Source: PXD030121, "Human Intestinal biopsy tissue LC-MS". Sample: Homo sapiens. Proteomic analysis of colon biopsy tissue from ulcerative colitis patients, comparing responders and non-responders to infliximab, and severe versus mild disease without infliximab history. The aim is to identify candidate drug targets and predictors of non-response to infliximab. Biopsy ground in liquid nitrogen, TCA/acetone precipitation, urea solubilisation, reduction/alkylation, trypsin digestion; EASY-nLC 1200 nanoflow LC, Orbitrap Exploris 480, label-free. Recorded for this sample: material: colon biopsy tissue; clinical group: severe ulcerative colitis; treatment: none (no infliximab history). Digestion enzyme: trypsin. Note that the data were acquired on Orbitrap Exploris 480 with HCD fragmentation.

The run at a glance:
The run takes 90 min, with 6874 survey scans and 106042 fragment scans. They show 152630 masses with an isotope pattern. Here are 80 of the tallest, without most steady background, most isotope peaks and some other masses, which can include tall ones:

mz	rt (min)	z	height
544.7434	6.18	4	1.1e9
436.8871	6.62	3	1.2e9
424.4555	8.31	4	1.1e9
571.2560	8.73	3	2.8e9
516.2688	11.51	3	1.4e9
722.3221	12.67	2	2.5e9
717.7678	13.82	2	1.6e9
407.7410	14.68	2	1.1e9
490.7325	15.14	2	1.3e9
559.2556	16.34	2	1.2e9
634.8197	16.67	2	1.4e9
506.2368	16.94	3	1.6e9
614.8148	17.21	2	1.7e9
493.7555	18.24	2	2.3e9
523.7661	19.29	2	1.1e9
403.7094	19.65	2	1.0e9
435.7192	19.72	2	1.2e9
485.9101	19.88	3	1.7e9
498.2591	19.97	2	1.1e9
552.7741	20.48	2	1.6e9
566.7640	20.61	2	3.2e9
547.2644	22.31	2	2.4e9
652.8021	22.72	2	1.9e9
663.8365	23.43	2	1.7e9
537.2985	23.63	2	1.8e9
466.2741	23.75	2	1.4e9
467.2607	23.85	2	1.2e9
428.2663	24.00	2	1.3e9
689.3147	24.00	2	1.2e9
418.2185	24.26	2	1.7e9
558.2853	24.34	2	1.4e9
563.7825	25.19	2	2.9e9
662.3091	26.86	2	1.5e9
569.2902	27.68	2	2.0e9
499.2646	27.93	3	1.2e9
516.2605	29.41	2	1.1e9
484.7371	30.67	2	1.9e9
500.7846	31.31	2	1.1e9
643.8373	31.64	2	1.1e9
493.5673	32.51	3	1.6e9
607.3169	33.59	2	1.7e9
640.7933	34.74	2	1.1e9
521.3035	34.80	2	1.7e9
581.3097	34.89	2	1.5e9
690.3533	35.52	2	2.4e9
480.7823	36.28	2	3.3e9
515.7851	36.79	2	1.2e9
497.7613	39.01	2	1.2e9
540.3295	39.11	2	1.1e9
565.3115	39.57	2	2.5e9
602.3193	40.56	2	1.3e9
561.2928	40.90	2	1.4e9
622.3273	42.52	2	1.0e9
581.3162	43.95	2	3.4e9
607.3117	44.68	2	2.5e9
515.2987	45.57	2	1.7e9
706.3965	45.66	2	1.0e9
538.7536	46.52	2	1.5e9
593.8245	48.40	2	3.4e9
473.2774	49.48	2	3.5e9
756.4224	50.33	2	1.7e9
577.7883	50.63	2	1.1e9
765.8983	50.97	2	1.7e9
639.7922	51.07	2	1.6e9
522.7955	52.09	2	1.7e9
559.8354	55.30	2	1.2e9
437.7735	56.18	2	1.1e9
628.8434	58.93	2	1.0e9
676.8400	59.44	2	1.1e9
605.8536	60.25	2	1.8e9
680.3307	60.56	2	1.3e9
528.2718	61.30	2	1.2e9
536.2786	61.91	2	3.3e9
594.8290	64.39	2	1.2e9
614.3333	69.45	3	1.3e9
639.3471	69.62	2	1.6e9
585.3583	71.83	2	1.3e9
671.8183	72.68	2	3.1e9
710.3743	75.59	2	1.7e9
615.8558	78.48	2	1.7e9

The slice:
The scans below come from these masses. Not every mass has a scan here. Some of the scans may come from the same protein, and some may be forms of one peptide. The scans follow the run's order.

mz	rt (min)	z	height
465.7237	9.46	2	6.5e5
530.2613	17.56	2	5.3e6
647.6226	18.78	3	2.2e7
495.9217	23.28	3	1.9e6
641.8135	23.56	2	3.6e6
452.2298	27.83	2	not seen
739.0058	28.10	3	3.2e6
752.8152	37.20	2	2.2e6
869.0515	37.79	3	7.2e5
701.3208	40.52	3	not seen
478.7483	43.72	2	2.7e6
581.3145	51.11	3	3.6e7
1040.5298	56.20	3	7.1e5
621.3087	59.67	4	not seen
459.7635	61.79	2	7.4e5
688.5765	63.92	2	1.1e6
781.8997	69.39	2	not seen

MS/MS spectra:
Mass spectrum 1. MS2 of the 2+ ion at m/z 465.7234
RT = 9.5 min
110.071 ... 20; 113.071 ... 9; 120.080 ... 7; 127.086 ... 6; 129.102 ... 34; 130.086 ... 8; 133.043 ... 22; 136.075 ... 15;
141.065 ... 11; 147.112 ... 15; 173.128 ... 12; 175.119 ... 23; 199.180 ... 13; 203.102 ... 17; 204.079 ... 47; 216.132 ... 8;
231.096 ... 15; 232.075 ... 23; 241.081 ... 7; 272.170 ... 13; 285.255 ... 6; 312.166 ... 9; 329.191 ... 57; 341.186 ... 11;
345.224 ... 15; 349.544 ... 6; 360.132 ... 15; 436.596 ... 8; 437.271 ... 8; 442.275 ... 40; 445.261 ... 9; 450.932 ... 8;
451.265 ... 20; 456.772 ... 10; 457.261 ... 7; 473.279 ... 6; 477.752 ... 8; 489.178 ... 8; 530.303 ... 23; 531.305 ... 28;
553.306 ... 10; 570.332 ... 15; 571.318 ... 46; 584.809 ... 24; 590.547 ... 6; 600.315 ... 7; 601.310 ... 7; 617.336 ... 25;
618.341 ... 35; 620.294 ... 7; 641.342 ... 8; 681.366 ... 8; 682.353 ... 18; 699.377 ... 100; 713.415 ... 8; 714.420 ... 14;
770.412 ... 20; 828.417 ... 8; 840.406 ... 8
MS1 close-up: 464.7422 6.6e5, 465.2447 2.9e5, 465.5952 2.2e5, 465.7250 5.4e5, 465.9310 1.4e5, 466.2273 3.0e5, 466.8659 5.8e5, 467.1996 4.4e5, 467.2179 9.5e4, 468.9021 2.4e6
Fragment matches:
ion	m/z
a1+	133.043
y1+	175.119
a2+	204.079
b2+	232.075
y3-NH3+	312.166
y3+	329.191
y6-H2O++	341.186
b3+	360.132
y4+	442.275
b4+	489.178
y5-H2O+	553.306
y5+	571.318
y6-H2O+	681.366
y6-NH3+	682.353
y6+	699.377
y7+	770.412
Match: C[+57.0215]AQELPGR (confidence 99%)

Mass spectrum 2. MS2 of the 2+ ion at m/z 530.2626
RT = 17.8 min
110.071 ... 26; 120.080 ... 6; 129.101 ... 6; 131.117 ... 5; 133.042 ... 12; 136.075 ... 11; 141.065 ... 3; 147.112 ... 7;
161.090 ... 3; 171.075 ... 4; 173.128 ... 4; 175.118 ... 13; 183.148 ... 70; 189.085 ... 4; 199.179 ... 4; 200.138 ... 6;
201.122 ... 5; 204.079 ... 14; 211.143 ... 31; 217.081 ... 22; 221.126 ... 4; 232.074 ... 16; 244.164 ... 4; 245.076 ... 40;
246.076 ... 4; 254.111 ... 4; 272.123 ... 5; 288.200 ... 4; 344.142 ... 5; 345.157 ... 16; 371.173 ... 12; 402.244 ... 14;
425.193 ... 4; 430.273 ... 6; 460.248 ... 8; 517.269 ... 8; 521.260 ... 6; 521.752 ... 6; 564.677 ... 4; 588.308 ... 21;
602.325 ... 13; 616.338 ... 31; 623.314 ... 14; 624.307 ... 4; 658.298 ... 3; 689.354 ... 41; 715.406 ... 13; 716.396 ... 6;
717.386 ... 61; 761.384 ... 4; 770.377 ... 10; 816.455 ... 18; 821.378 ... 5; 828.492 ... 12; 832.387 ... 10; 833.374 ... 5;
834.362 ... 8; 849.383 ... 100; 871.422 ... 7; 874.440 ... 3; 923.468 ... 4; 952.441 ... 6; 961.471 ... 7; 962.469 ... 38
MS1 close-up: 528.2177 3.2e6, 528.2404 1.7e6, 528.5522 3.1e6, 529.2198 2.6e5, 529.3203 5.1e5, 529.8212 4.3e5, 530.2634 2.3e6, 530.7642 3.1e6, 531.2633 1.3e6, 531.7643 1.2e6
Fragment matches:
ion	m/z
imm C(cam)	133.042
y1+	175.118
a2+	183.148
b2+	211.143
b3+	371.173
y3+	402.244
y7++	425.193
y4+	517.269
p-H2O++	521.260
p-NH3++	521.752
y5+	588.308
y6+	689.354
y7+	849.383
y8+	962.469
Match: PLC[+57.0215]TADLNR (confidence 99%)

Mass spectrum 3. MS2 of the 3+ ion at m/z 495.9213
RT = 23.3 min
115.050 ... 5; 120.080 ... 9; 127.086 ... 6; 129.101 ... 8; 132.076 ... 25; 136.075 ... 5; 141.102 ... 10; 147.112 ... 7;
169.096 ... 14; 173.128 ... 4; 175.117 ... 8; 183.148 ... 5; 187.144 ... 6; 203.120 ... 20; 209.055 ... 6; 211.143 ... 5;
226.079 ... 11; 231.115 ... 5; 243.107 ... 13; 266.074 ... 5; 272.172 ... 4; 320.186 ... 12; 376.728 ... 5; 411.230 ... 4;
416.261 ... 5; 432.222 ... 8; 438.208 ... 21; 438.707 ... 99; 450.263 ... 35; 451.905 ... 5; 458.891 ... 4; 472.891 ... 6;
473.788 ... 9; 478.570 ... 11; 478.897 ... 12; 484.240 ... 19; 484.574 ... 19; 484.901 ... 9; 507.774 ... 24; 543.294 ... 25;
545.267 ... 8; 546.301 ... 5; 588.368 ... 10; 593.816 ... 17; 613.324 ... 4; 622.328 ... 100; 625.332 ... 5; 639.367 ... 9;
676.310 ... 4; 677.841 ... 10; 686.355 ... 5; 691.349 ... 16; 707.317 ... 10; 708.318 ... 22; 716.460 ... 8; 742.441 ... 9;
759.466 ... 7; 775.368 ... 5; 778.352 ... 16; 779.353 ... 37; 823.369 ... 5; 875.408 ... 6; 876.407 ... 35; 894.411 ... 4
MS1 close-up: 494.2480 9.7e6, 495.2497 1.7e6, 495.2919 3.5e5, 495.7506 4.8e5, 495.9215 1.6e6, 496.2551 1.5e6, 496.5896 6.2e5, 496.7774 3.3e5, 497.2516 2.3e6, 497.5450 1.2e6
Fragment matches:
ion	m/z
imm F	120.080
y1+	175.117
b2-NH3+	226.079
b2+	243.107
y2+	272.172
y5++	320.186
y6++	376.728
y7++	450.263
y8++	507.774
y9++	543.294
y10++	593.816
y11-H2O++	613.324
y11++	622.328
y5+	639.367
y12-NH3++	677.841
y12++	686.355
Match: NQGTADFLPNRPR (confidence 99%)

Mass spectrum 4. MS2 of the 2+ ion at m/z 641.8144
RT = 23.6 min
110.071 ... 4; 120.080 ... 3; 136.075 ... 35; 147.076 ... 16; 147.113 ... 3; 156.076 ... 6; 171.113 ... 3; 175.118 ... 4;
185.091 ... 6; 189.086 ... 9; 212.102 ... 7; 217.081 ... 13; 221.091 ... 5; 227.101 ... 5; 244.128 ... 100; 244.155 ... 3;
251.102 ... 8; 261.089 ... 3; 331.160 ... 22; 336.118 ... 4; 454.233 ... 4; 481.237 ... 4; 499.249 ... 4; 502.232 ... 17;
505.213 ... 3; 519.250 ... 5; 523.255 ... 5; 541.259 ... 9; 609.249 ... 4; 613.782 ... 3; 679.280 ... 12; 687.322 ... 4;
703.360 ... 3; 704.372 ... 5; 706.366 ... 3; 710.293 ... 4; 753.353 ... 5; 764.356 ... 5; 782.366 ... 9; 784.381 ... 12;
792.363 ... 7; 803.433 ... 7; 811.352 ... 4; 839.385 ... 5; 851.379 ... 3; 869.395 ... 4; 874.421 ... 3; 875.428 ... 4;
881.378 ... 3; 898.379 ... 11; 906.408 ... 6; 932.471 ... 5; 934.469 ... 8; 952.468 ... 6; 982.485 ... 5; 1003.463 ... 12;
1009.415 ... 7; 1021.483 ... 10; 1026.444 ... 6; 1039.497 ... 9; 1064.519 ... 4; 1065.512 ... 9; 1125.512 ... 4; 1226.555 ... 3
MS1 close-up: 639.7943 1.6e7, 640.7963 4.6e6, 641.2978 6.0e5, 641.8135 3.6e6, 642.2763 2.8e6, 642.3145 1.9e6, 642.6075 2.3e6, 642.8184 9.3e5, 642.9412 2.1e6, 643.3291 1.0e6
Fragment matches:
ion	m/z
y1+	147.076
b2+	171.113
int. PS	185.091
y2-NH3+	227.101
y2+	244.128
y3+	331.160
b6-H2O+	481.237
b6+	499.249
int. PGEGIS	541.259
y7+	687.322
b9-H2O+	764.356
b9+	782.366
y8+	784.381
b10+	839.385
b11+	952.468
b12-H2O+	1021.483
b12+	1039.497
Match: VASGPSPGEGISPQ (confidence 99%)

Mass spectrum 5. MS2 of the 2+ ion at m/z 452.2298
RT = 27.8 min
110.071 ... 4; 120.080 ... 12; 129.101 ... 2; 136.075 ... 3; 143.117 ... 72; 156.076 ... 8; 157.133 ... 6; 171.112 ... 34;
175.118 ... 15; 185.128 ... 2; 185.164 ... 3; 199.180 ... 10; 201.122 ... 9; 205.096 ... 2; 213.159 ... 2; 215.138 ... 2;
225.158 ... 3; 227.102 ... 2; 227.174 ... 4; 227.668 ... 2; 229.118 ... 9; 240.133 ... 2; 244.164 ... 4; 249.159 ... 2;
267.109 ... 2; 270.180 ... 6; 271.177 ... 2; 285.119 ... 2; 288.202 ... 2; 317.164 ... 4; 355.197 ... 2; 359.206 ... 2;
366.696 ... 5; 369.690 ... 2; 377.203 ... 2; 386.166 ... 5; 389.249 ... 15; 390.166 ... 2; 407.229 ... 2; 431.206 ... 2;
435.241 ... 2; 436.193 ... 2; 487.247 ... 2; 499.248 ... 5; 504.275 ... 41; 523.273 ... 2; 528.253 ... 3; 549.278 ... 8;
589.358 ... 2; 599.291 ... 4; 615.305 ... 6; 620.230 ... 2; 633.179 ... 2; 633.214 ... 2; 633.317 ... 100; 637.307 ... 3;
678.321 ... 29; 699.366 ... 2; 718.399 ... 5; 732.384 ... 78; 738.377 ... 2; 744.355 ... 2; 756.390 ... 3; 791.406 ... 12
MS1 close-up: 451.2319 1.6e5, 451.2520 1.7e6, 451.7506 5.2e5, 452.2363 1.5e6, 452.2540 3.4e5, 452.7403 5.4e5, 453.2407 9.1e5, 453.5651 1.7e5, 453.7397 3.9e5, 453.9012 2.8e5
Fragment matches:
ion	m/z
imm H	110.071
imm F	120.080
y1+	156.076
b2+	205.096
y2-H2O+	267.109
y2+	285.119
y7-H2O++	369.690
y3+	386.166
y4+	499.248
y6+	699.366
y7-H2O+	738.377
y7+	756.390
Match: FGTVLTEH (confidence 90%)

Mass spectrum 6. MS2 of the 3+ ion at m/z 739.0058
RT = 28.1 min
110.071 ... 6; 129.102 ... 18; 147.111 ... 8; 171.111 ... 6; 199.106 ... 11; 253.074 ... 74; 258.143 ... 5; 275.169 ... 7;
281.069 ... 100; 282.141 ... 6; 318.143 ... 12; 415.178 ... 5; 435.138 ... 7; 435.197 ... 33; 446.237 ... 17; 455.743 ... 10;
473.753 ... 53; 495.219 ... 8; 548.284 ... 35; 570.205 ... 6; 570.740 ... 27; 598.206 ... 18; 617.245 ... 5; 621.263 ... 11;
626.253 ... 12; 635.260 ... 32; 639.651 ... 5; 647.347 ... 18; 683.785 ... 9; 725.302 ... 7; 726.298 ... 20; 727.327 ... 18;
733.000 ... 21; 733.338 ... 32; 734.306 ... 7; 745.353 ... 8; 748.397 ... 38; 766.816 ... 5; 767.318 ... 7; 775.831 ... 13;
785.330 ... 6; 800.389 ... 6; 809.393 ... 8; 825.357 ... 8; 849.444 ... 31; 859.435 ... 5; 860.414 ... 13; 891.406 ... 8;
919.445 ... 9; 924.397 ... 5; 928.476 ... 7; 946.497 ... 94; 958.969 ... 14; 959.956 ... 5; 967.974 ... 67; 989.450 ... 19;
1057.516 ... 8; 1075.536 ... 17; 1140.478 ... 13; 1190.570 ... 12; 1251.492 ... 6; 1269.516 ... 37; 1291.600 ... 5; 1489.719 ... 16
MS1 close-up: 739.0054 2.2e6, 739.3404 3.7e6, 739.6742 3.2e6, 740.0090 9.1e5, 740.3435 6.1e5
Fragment matches:
ion	m/z
imm H	110.071
y1-H2O+	129.102
y1+	147.111
int. PT-CO	171.111
int. PT	199.106
a2+	253.074
y2-NH3+	258.143
y2+	275.169
b2+	281.069
int. PGY	318.143
int. PTTD	415.178
b4+	435.138
y3+	435.197
int. PGYK	446.237
y8++	473.753
y4+	548.284
a5+	570.205
b10++	570.740
b5+	598.206
b11-H2O++	626.253
b11++	635.260
y5+	647.347
b12++	683.785
b13-H2O++	725.302
b6+	726.298
p-H2O+++	733.000
p-NH3+++	733.338
b13++	734.306
y13++	745.353
y6+	748.397
b14-H2O++	775.831
y14-H2O++	800.389
y14++	809.393
b15-H2O++	825.357
y7+	849.444
y16++	919.445
b8+	924.397
y8-H2O+	928.476
y8+	946.497
y17-H2O++	958.969
y17++	967.974
y9-H2O+	1057.516
y9+	1075.536
b10+	1140.478
y10+	1190.570
b11-H2O+	1251.492
b11+	1269.516
y11+	1291.600
y13+	1489.719
Match: C[+39.9949]HPGYKPTTDEPTTVIC[+57.0215]QK (confidence 75%)

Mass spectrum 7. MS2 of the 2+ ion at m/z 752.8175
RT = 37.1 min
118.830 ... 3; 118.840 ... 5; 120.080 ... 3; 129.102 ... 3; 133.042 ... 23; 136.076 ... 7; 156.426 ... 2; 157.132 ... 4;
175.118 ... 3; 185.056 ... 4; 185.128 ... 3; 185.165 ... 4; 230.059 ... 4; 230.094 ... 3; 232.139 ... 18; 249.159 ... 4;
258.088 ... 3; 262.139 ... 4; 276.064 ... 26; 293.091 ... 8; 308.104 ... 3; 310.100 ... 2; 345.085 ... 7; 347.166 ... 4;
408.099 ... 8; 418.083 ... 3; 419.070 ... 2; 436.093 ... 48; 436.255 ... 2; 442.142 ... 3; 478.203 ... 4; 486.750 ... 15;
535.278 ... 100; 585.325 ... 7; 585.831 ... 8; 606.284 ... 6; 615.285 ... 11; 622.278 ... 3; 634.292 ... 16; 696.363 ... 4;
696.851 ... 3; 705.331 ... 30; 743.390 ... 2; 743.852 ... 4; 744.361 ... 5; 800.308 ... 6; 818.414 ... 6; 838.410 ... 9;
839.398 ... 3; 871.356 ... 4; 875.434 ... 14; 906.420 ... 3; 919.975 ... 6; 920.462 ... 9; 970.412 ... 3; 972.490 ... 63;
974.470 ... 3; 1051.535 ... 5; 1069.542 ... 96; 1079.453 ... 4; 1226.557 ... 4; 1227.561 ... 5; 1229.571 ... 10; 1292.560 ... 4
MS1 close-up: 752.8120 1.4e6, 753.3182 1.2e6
Fragment matches:
ion	m/z
a1+	133.042
int. LA-CO	157.132
y1+	175.118
int. LA	185.128
int. C[+57.0215]P-CO	230.094
y2+	232.139
int. C[+57.0215]P	258.088
b2+	276.064
y3+	347.166
a3+	408.099
b3-H2O+	418.083
b3+	436.093
int. PPGLA	436.255
y4+	478.203
y10++	486.750
y11++	535.278
y12-H2O++	606.284
y12++	615.285
y6+	634.292
y7+	705.331
b7+	800.308
y8+	818.414
y9+	875.434
b9+	970.412
y10+	972.490
y11-H2O+	1051.535
y11+	1069.542
y12+	1229.571
Match: C[+57.0215]DC[+57.0215]PPGLAVGMDGR (confidence 99%)

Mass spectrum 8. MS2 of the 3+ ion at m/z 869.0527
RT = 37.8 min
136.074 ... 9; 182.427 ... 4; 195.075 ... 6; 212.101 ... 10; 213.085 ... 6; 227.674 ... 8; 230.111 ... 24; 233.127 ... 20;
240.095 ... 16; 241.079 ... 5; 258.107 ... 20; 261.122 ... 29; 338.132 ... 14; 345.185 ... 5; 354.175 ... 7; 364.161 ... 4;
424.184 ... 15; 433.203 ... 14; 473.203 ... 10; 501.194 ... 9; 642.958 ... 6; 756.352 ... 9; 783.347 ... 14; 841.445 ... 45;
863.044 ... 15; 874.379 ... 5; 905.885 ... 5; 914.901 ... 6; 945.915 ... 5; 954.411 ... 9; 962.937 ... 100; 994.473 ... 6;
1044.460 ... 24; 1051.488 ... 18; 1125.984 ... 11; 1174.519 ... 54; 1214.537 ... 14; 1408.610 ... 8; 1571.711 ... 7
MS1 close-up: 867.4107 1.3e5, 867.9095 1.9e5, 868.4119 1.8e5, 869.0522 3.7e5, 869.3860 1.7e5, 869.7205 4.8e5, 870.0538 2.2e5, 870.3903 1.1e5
Fragment matches:
ion	m/z
imm Y	136.074
a2+	230.111
int. PY-CO	233.127
b2-H2O+	240.095
b2-NH3+	241.079
b2+	258.107
int. PY	261.122
b3-NH3+	338.132
int. PQQ	354.175
int. PYY	424.184
y4+	433.203
b4-NH3+	501.194
y19+++	783.347
p-H2O+++	863.044
y15-NH3++	905.885
y16-NH3++	954.411
y16++	962.937
y8+	994.473
y17++	1044.460
y9+	1051.488
y18++	1125.984
y19++	1174.519
y10+	1214.537
y12+	1408.610
y13+	1571.711
Match: QEPYYPQQYGHYGYNQRPPYG (confidence 90%)

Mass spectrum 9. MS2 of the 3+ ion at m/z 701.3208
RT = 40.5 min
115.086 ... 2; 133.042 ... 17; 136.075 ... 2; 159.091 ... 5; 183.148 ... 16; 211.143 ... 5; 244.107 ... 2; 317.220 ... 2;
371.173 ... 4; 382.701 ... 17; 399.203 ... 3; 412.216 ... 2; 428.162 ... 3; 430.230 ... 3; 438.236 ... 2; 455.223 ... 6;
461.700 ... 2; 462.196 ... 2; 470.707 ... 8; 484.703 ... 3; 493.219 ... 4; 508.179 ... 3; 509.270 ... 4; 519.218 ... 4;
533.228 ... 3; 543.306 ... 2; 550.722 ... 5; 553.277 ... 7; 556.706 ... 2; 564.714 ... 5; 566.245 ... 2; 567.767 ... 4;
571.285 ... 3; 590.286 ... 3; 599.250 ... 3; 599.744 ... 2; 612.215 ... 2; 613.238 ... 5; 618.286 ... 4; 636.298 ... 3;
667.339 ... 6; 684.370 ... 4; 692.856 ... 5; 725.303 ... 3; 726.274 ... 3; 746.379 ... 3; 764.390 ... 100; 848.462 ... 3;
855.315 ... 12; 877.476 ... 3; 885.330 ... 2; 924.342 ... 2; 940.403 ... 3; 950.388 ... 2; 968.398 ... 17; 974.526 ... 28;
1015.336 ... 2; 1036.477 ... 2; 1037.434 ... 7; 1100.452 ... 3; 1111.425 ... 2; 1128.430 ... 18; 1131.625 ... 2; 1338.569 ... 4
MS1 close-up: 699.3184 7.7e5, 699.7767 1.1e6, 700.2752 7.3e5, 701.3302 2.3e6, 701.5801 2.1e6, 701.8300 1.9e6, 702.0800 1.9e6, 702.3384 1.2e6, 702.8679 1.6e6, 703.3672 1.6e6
Fragment matches:
ion	m/z
imm C(cam)	133.042
imm Y	136.075
imm W	159.091
int. PL-CO	183.148
int. PL	211.143
b2+	244.107
int. LC[+57.0215]P	371.173
y7++	382.701
b7++	428.162
y8-H2O++	430.230
y3+	438.236
int. PGTAQ	455.223
b8++	484.703
y4+	509.270
b9++	564.714
b5+	566.245
int. PGTAQY	618.286
y6+	667.339
b6+	726.274
y7-H2O+	746.379
y7+	764.390
b7+	855.315
y8+	877.476
a8+	940.403
b8-H2O+	950.388
b8+	968.398
y9+	974.526
b9+	1128.430
b11+	1338.569
Match: GWGHQC[+57.0215]ELC[+57.0215]PLPGTAQYK (confidence 99%)

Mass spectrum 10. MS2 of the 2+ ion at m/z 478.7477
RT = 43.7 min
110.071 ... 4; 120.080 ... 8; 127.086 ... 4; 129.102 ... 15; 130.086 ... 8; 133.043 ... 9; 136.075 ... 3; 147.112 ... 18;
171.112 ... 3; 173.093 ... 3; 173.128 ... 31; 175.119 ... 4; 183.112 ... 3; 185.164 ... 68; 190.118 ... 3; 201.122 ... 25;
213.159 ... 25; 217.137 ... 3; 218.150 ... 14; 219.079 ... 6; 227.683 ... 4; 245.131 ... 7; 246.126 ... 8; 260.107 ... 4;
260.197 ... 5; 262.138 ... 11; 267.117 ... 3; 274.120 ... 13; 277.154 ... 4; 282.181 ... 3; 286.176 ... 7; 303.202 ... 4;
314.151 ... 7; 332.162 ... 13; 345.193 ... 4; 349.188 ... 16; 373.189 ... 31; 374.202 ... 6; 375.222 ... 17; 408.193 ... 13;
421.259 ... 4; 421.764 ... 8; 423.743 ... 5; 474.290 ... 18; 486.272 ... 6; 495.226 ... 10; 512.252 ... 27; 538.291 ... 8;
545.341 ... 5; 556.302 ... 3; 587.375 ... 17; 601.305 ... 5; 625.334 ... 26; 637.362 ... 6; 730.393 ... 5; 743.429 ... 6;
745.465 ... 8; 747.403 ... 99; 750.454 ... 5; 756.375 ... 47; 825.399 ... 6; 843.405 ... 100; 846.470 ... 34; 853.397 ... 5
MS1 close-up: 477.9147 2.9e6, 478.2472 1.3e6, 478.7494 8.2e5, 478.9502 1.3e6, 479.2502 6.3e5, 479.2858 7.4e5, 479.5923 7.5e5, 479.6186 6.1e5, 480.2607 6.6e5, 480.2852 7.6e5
Fragment matches:
ion	m/z
y1-H2O+	129.102
y1-NH3+	130.086
imm Y	136.075
y1+	147.112
a2+	173.128
b2-H2O+	183.112
b2+	201.122
y2+	218.150
b3-H2O+	314.151
b3+	332.162
y3+	349.188
int. MLY	408.193
y4-NH3+	495.226
y4+	512.252
y5+	625.334
y6+	756.375
y7-H2O+	825.399
y7+	843.405
Match: ISMLYMAK (confidence 99%)

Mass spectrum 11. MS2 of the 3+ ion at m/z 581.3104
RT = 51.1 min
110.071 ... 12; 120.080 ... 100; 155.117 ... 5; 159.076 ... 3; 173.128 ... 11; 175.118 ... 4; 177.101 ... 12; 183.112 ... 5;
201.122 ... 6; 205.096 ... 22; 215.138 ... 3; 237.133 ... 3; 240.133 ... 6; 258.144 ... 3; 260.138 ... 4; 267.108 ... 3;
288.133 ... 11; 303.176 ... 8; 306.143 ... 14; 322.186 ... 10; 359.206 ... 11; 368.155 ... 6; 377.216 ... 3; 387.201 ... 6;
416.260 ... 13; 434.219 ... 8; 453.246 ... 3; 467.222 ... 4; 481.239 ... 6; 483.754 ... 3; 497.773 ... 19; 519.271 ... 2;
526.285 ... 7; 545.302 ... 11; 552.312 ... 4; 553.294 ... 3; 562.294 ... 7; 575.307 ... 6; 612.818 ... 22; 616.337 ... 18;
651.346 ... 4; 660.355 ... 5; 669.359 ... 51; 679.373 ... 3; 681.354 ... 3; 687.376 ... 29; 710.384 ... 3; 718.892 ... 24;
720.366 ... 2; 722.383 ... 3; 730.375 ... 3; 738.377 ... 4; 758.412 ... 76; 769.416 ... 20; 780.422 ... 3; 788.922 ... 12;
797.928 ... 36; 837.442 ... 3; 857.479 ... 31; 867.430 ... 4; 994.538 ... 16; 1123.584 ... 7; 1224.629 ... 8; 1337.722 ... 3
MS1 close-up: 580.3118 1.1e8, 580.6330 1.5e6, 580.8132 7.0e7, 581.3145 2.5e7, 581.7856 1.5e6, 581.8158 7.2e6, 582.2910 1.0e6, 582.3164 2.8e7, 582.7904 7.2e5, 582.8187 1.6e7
Against scan 5, this peptide measures about 838.46 Da heavier. Shared peaks include that scan's b2+. Moved by the same mass: that scan's y1+ to 994.538 (y10+ here), y2+ to 1123.584 (y11+ here), y3+ to 1224.629 (y12+ here), y4+ to 1337.722 (y13+ here).
Fragment matches:
ion	m/z
imm H	110.071
imm F	120.080
int. GT	159.076
int. TV-CO	173.128
y1+	175.118
a2+	177.101
int. TV-H2O	183.112
int. TV	201.122
b2+	205.096
int. LT	215.138
int. HV	237.133
int. GTV-H2O	240.133
int. GTV	258.144
int. EH	267.108
b3-H2O+	288.133
y3+	303.176
b3+	306.143
int. TEH	368.155
b4-H2O+	387.201
y4+	416.260
b8-H2O++	434.219
int. TEHV	467.222
int. LTEH	481.239
b9-H2O++	483.754
y10++	497.773
b10-H2O++	519.271
y5+	545.302
y11-H2O++	553.294
y11++	562.294
p-H2O+++	575.307
y12++	612.818
y6+	616.337
y13-H2O++	660.355
y13++	669.359
y7+	687.376
y14-NH3++	710.384
y14++	718.892
b7-H2O+	730.375
y8+	758.412
y15++	769.416
y16-H2O++	788.922
y16++	797.928
y9+	857.479
b8-H2O+	867.430
y10+	994.538
y11+	1123.584
y12+	1224.629
y13+	1337.722
Match: FGTVLTEHVAAAELGAR (confidence 99%)

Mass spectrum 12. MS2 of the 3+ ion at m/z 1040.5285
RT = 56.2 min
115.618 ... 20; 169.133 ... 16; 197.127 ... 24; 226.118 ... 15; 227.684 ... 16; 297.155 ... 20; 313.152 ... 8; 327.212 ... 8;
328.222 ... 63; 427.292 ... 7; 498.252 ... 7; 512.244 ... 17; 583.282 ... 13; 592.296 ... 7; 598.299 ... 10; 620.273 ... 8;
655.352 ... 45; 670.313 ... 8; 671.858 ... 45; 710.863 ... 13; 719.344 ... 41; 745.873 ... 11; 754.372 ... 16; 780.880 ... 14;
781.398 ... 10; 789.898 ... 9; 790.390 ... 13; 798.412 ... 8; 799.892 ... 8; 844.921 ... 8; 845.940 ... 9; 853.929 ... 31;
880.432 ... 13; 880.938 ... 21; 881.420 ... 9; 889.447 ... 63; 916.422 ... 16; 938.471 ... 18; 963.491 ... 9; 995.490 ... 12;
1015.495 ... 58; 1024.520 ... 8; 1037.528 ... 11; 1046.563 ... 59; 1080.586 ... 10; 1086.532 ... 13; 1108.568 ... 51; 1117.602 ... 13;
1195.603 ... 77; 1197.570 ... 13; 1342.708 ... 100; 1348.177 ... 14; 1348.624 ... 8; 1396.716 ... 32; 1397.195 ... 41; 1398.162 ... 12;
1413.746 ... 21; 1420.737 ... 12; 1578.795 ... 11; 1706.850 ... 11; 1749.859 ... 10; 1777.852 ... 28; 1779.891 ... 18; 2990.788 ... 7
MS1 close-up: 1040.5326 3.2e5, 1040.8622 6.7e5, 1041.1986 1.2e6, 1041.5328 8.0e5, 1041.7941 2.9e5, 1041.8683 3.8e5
Fragment matches:
ion	m/z
int. VP-CO	169.133
int. VP	197.127
int. PQ	226.118
int. QAP	297.155
int. SPQ	313.152
b3+	327.212
y3+	328.222
y4+	427.292
b11++	498.252
int. PQSAQ	512.244
int. PQSAQA	583.282
b13++	598.299
b7+	655.352
y13++	671.858
b15++	710.863
b16-NH3++	745.873
b16++	754.372
b17-H2O++	780.880
b17++	789.898
y16-NH3++	798.412
b18-H2O++	844.921
b18++	853.929
b19-H2O++	880.432
b19-NH3++	880.938
b19++	889.447
b10+	938.471
b11+	995.490
b22++	1037.528
y10+	1046.563
a12+	1080.586
b12+	1108.568
y11+	1117.602
b13+	1195.603
y13+	1342.708
y29++	1397.195
y14+	1413.746
b15+	1420.737
b17+	1578.795
b18+	1706.850
Match: RVASGPSPGEGISPQSAQAPQAPGDNHVVPVL (confidence 90%)

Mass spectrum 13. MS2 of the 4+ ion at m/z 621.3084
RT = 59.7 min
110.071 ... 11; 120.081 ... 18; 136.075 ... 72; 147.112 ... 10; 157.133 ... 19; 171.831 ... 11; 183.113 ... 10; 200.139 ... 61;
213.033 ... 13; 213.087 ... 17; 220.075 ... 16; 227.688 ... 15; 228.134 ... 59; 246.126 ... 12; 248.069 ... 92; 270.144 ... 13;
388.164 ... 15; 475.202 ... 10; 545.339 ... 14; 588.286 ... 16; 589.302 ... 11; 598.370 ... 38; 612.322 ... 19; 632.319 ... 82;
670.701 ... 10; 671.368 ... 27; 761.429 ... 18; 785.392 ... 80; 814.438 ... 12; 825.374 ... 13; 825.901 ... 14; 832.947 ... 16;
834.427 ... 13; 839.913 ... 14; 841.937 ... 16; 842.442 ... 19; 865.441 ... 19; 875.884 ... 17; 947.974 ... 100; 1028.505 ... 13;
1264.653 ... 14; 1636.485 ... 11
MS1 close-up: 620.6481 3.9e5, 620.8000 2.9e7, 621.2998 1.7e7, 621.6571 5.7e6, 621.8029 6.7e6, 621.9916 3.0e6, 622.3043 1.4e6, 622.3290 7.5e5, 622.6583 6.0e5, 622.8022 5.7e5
Fragment matches:
ion	m/z
imm H	110.071
imm Y	136.075
y1+	147.112
int. IN-CO	200.139
int. PD	213.087
a2+	220.075
int. IN	228.134
b2+	248.069
int. C[+57.0215]IN	388.164
b4+	475.202
b5+	588.286
y9++	589.302
y5+	598.370
y16+++	632.319
y6+	761.429
y13++	785.392
y14++	841.937
y14++ isotope	842.442
y16++	947.974
Match: SC[+57.0215]INLPDIPHASWETYPRPTK (confidence 99%)

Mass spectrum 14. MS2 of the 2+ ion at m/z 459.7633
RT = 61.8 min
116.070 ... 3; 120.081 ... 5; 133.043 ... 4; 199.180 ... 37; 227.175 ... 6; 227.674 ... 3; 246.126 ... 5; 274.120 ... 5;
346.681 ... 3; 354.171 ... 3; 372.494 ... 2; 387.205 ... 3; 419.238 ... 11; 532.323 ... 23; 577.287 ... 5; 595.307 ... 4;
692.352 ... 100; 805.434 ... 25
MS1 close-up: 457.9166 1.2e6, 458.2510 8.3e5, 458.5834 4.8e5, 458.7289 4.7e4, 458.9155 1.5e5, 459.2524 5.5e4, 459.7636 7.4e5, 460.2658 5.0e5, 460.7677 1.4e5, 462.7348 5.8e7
Fragment matches:
ion	m/z
y1+	116.070
imm F	120.081
imm C(cam)	133.043
a2+	199.180
b2+	227.175
int. LC[+57.0215]-CO	246.126
int. LC[+57.0215]	274.120
y5++	346.681
b3+	387.205
y3+	419.238
y4+	532.323
int. C[+57.0215]LFR	577.287
y5+	692.352
y6+	805.434
Match: ILC[+57.0215]LFRP (confidence 99%)

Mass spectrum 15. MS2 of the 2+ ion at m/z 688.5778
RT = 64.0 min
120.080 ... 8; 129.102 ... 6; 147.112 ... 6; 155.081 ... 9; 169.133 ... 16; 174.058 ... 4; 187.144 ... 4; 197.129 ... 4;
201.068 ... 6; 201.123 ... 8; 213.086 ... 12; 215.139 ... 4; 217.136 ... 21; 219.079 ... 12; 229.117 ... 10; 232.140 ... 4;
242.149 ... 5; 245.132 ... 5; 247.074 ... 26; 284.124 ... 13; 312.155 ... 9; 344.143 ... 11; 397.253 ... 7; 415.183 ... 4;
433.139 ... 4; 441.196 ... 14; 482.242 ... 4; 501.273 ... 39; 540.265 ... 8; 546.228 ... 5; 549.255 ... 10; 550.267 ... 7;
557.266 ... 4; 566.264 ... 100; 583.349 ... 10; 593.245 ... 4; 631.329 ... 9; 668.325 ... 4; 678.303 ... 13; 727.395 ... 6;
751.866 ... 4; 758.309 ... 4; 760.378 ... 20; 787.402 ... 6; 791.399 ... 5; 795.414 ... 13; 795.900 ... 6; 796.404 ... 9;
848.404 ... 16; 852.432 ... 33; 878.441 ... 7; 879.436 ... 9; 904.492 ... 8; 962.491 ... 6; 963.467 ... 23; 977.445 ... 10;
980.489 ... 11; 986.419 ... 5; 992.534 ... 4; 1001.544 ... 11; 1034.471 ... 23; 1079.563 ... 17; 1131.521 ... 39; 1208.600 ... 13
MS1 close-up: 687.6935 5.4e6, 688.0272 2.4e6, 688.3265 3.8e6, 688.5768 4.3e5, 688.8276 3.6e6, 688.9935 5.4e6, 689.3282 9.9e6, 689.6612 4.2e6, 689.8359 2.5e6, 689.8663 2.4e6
Fragment matches: no ion series assigned
Match: no peptide assigned

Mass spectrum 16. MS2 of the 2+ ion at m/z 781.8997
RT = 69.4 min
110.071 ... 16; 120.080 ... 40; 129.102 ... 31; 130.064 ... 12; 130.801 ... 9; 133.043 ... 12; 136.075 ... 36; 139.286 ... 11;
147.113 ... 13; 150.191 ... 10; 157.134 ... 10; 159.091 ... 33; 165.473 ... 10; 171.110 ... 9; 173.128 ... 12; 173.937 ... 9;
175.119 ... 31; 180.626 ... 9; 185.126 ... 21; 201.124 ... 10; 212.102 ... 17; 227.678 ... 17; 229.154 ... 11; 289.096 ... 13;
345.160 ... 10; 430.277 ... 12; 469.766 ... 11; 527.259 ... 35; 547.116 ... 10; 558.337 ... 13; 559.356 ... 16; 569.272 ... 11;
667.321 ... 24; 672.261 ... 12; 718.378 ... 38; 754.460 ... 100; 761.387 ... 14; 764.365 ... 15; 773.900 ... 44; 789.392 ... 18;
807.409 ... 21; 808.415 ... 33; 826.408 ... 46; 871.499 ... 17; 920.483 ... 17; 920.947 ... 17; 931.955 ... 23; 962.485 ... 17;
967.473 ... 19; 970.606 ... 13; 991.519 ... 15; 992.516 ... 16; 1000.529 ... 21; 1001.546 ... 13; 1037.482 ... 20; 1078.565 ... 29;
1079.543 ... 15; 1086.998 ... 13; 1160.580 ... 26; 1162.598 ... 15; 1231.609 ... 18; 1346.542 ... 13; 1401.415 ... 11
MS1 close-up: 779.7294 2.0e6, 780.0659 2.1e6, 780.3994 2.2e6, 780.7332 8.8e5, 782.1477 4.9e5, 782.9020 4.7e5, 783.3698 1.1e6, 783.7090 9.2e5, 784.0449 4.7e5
Fragment matches:
ion	m/z
imm F	120.080
imm C(cam)	133.043
a2+	157.134
y1+	175.119
b2+	185.126
y4+	430.277
y5+	558.337
y8+	871.499
y10+	1160.580
y11+	1231.609
Match: ALFAC[+57.0215]EELAQAALR (confidence 95%)

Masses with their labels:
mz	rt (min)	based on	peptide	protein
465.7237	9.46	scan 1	C[+57.0215]AQELPGR	FBN2
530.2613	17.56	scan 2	PLC[+57.0215]TADLNR	GNPNAT1
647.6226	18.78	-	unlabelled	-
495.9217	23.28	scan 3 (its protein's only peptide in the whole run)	NQGTADFLPNRPR	LOXL1 (rests on one peptide)
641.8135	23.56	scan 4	VASGPSPGEGISPQ	MVP
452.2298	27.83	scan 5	FGTVLTEH	DNPH1
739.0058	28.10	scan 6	C[+39.9949]HPGYKPTTDEPTTVIC[+57.0215]QK (uncertain)	C4BPA, if the peptide is right
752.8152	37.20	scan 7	C[+57.0215]DC[+57.0215]PPGLAVGMDGR	FBN2
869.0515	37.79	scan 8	QEPYYPQQYGHYGYNQRPPYG	RAMAC (or a close relative)
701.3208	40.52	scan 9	GWGHQC[+57.0215]ELC[+57.0215]PLPGTAQYK	FBN2
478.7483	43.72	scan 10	ISMLYMAK	SHTN1
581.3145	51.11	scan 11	FGTVLTEHVAAAELGAR	DNPH1
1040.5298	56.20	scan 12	RVASGPSPGEGISPQSAQAPQAPGDNHVVPVL	MVP
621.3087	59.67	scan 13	SC[+57.0215]INLPDIPHASWETYPRPTK	C4BPA
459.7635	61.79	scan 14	ILC[+57.0215]LFRP	DNPH1
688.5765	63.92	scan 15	unlabelled	-
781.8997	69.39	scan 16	ALFAC[+57.0215]EELAQAALR	ESRP2

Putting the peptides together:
- Scans 1, 7 and 9: 3 peptides of Fibrillin-2 (FBN2, P35556). These scans cover residues 375-382, 682-695 and 2417-2434 of its 2912 residues.
- Scans 4 and 12: 2 peptides of Major vault protein (MVP, Q14764). These scans cover residues 861-892 of its 893 residues.
- Scans 5, 11 and 14: 3 peptides of 5-hydroxymethyl-dUMP N-hydrolase (DNPH1, O43598). These scans cover residues 49-65 and 115-121 of its 174 residues.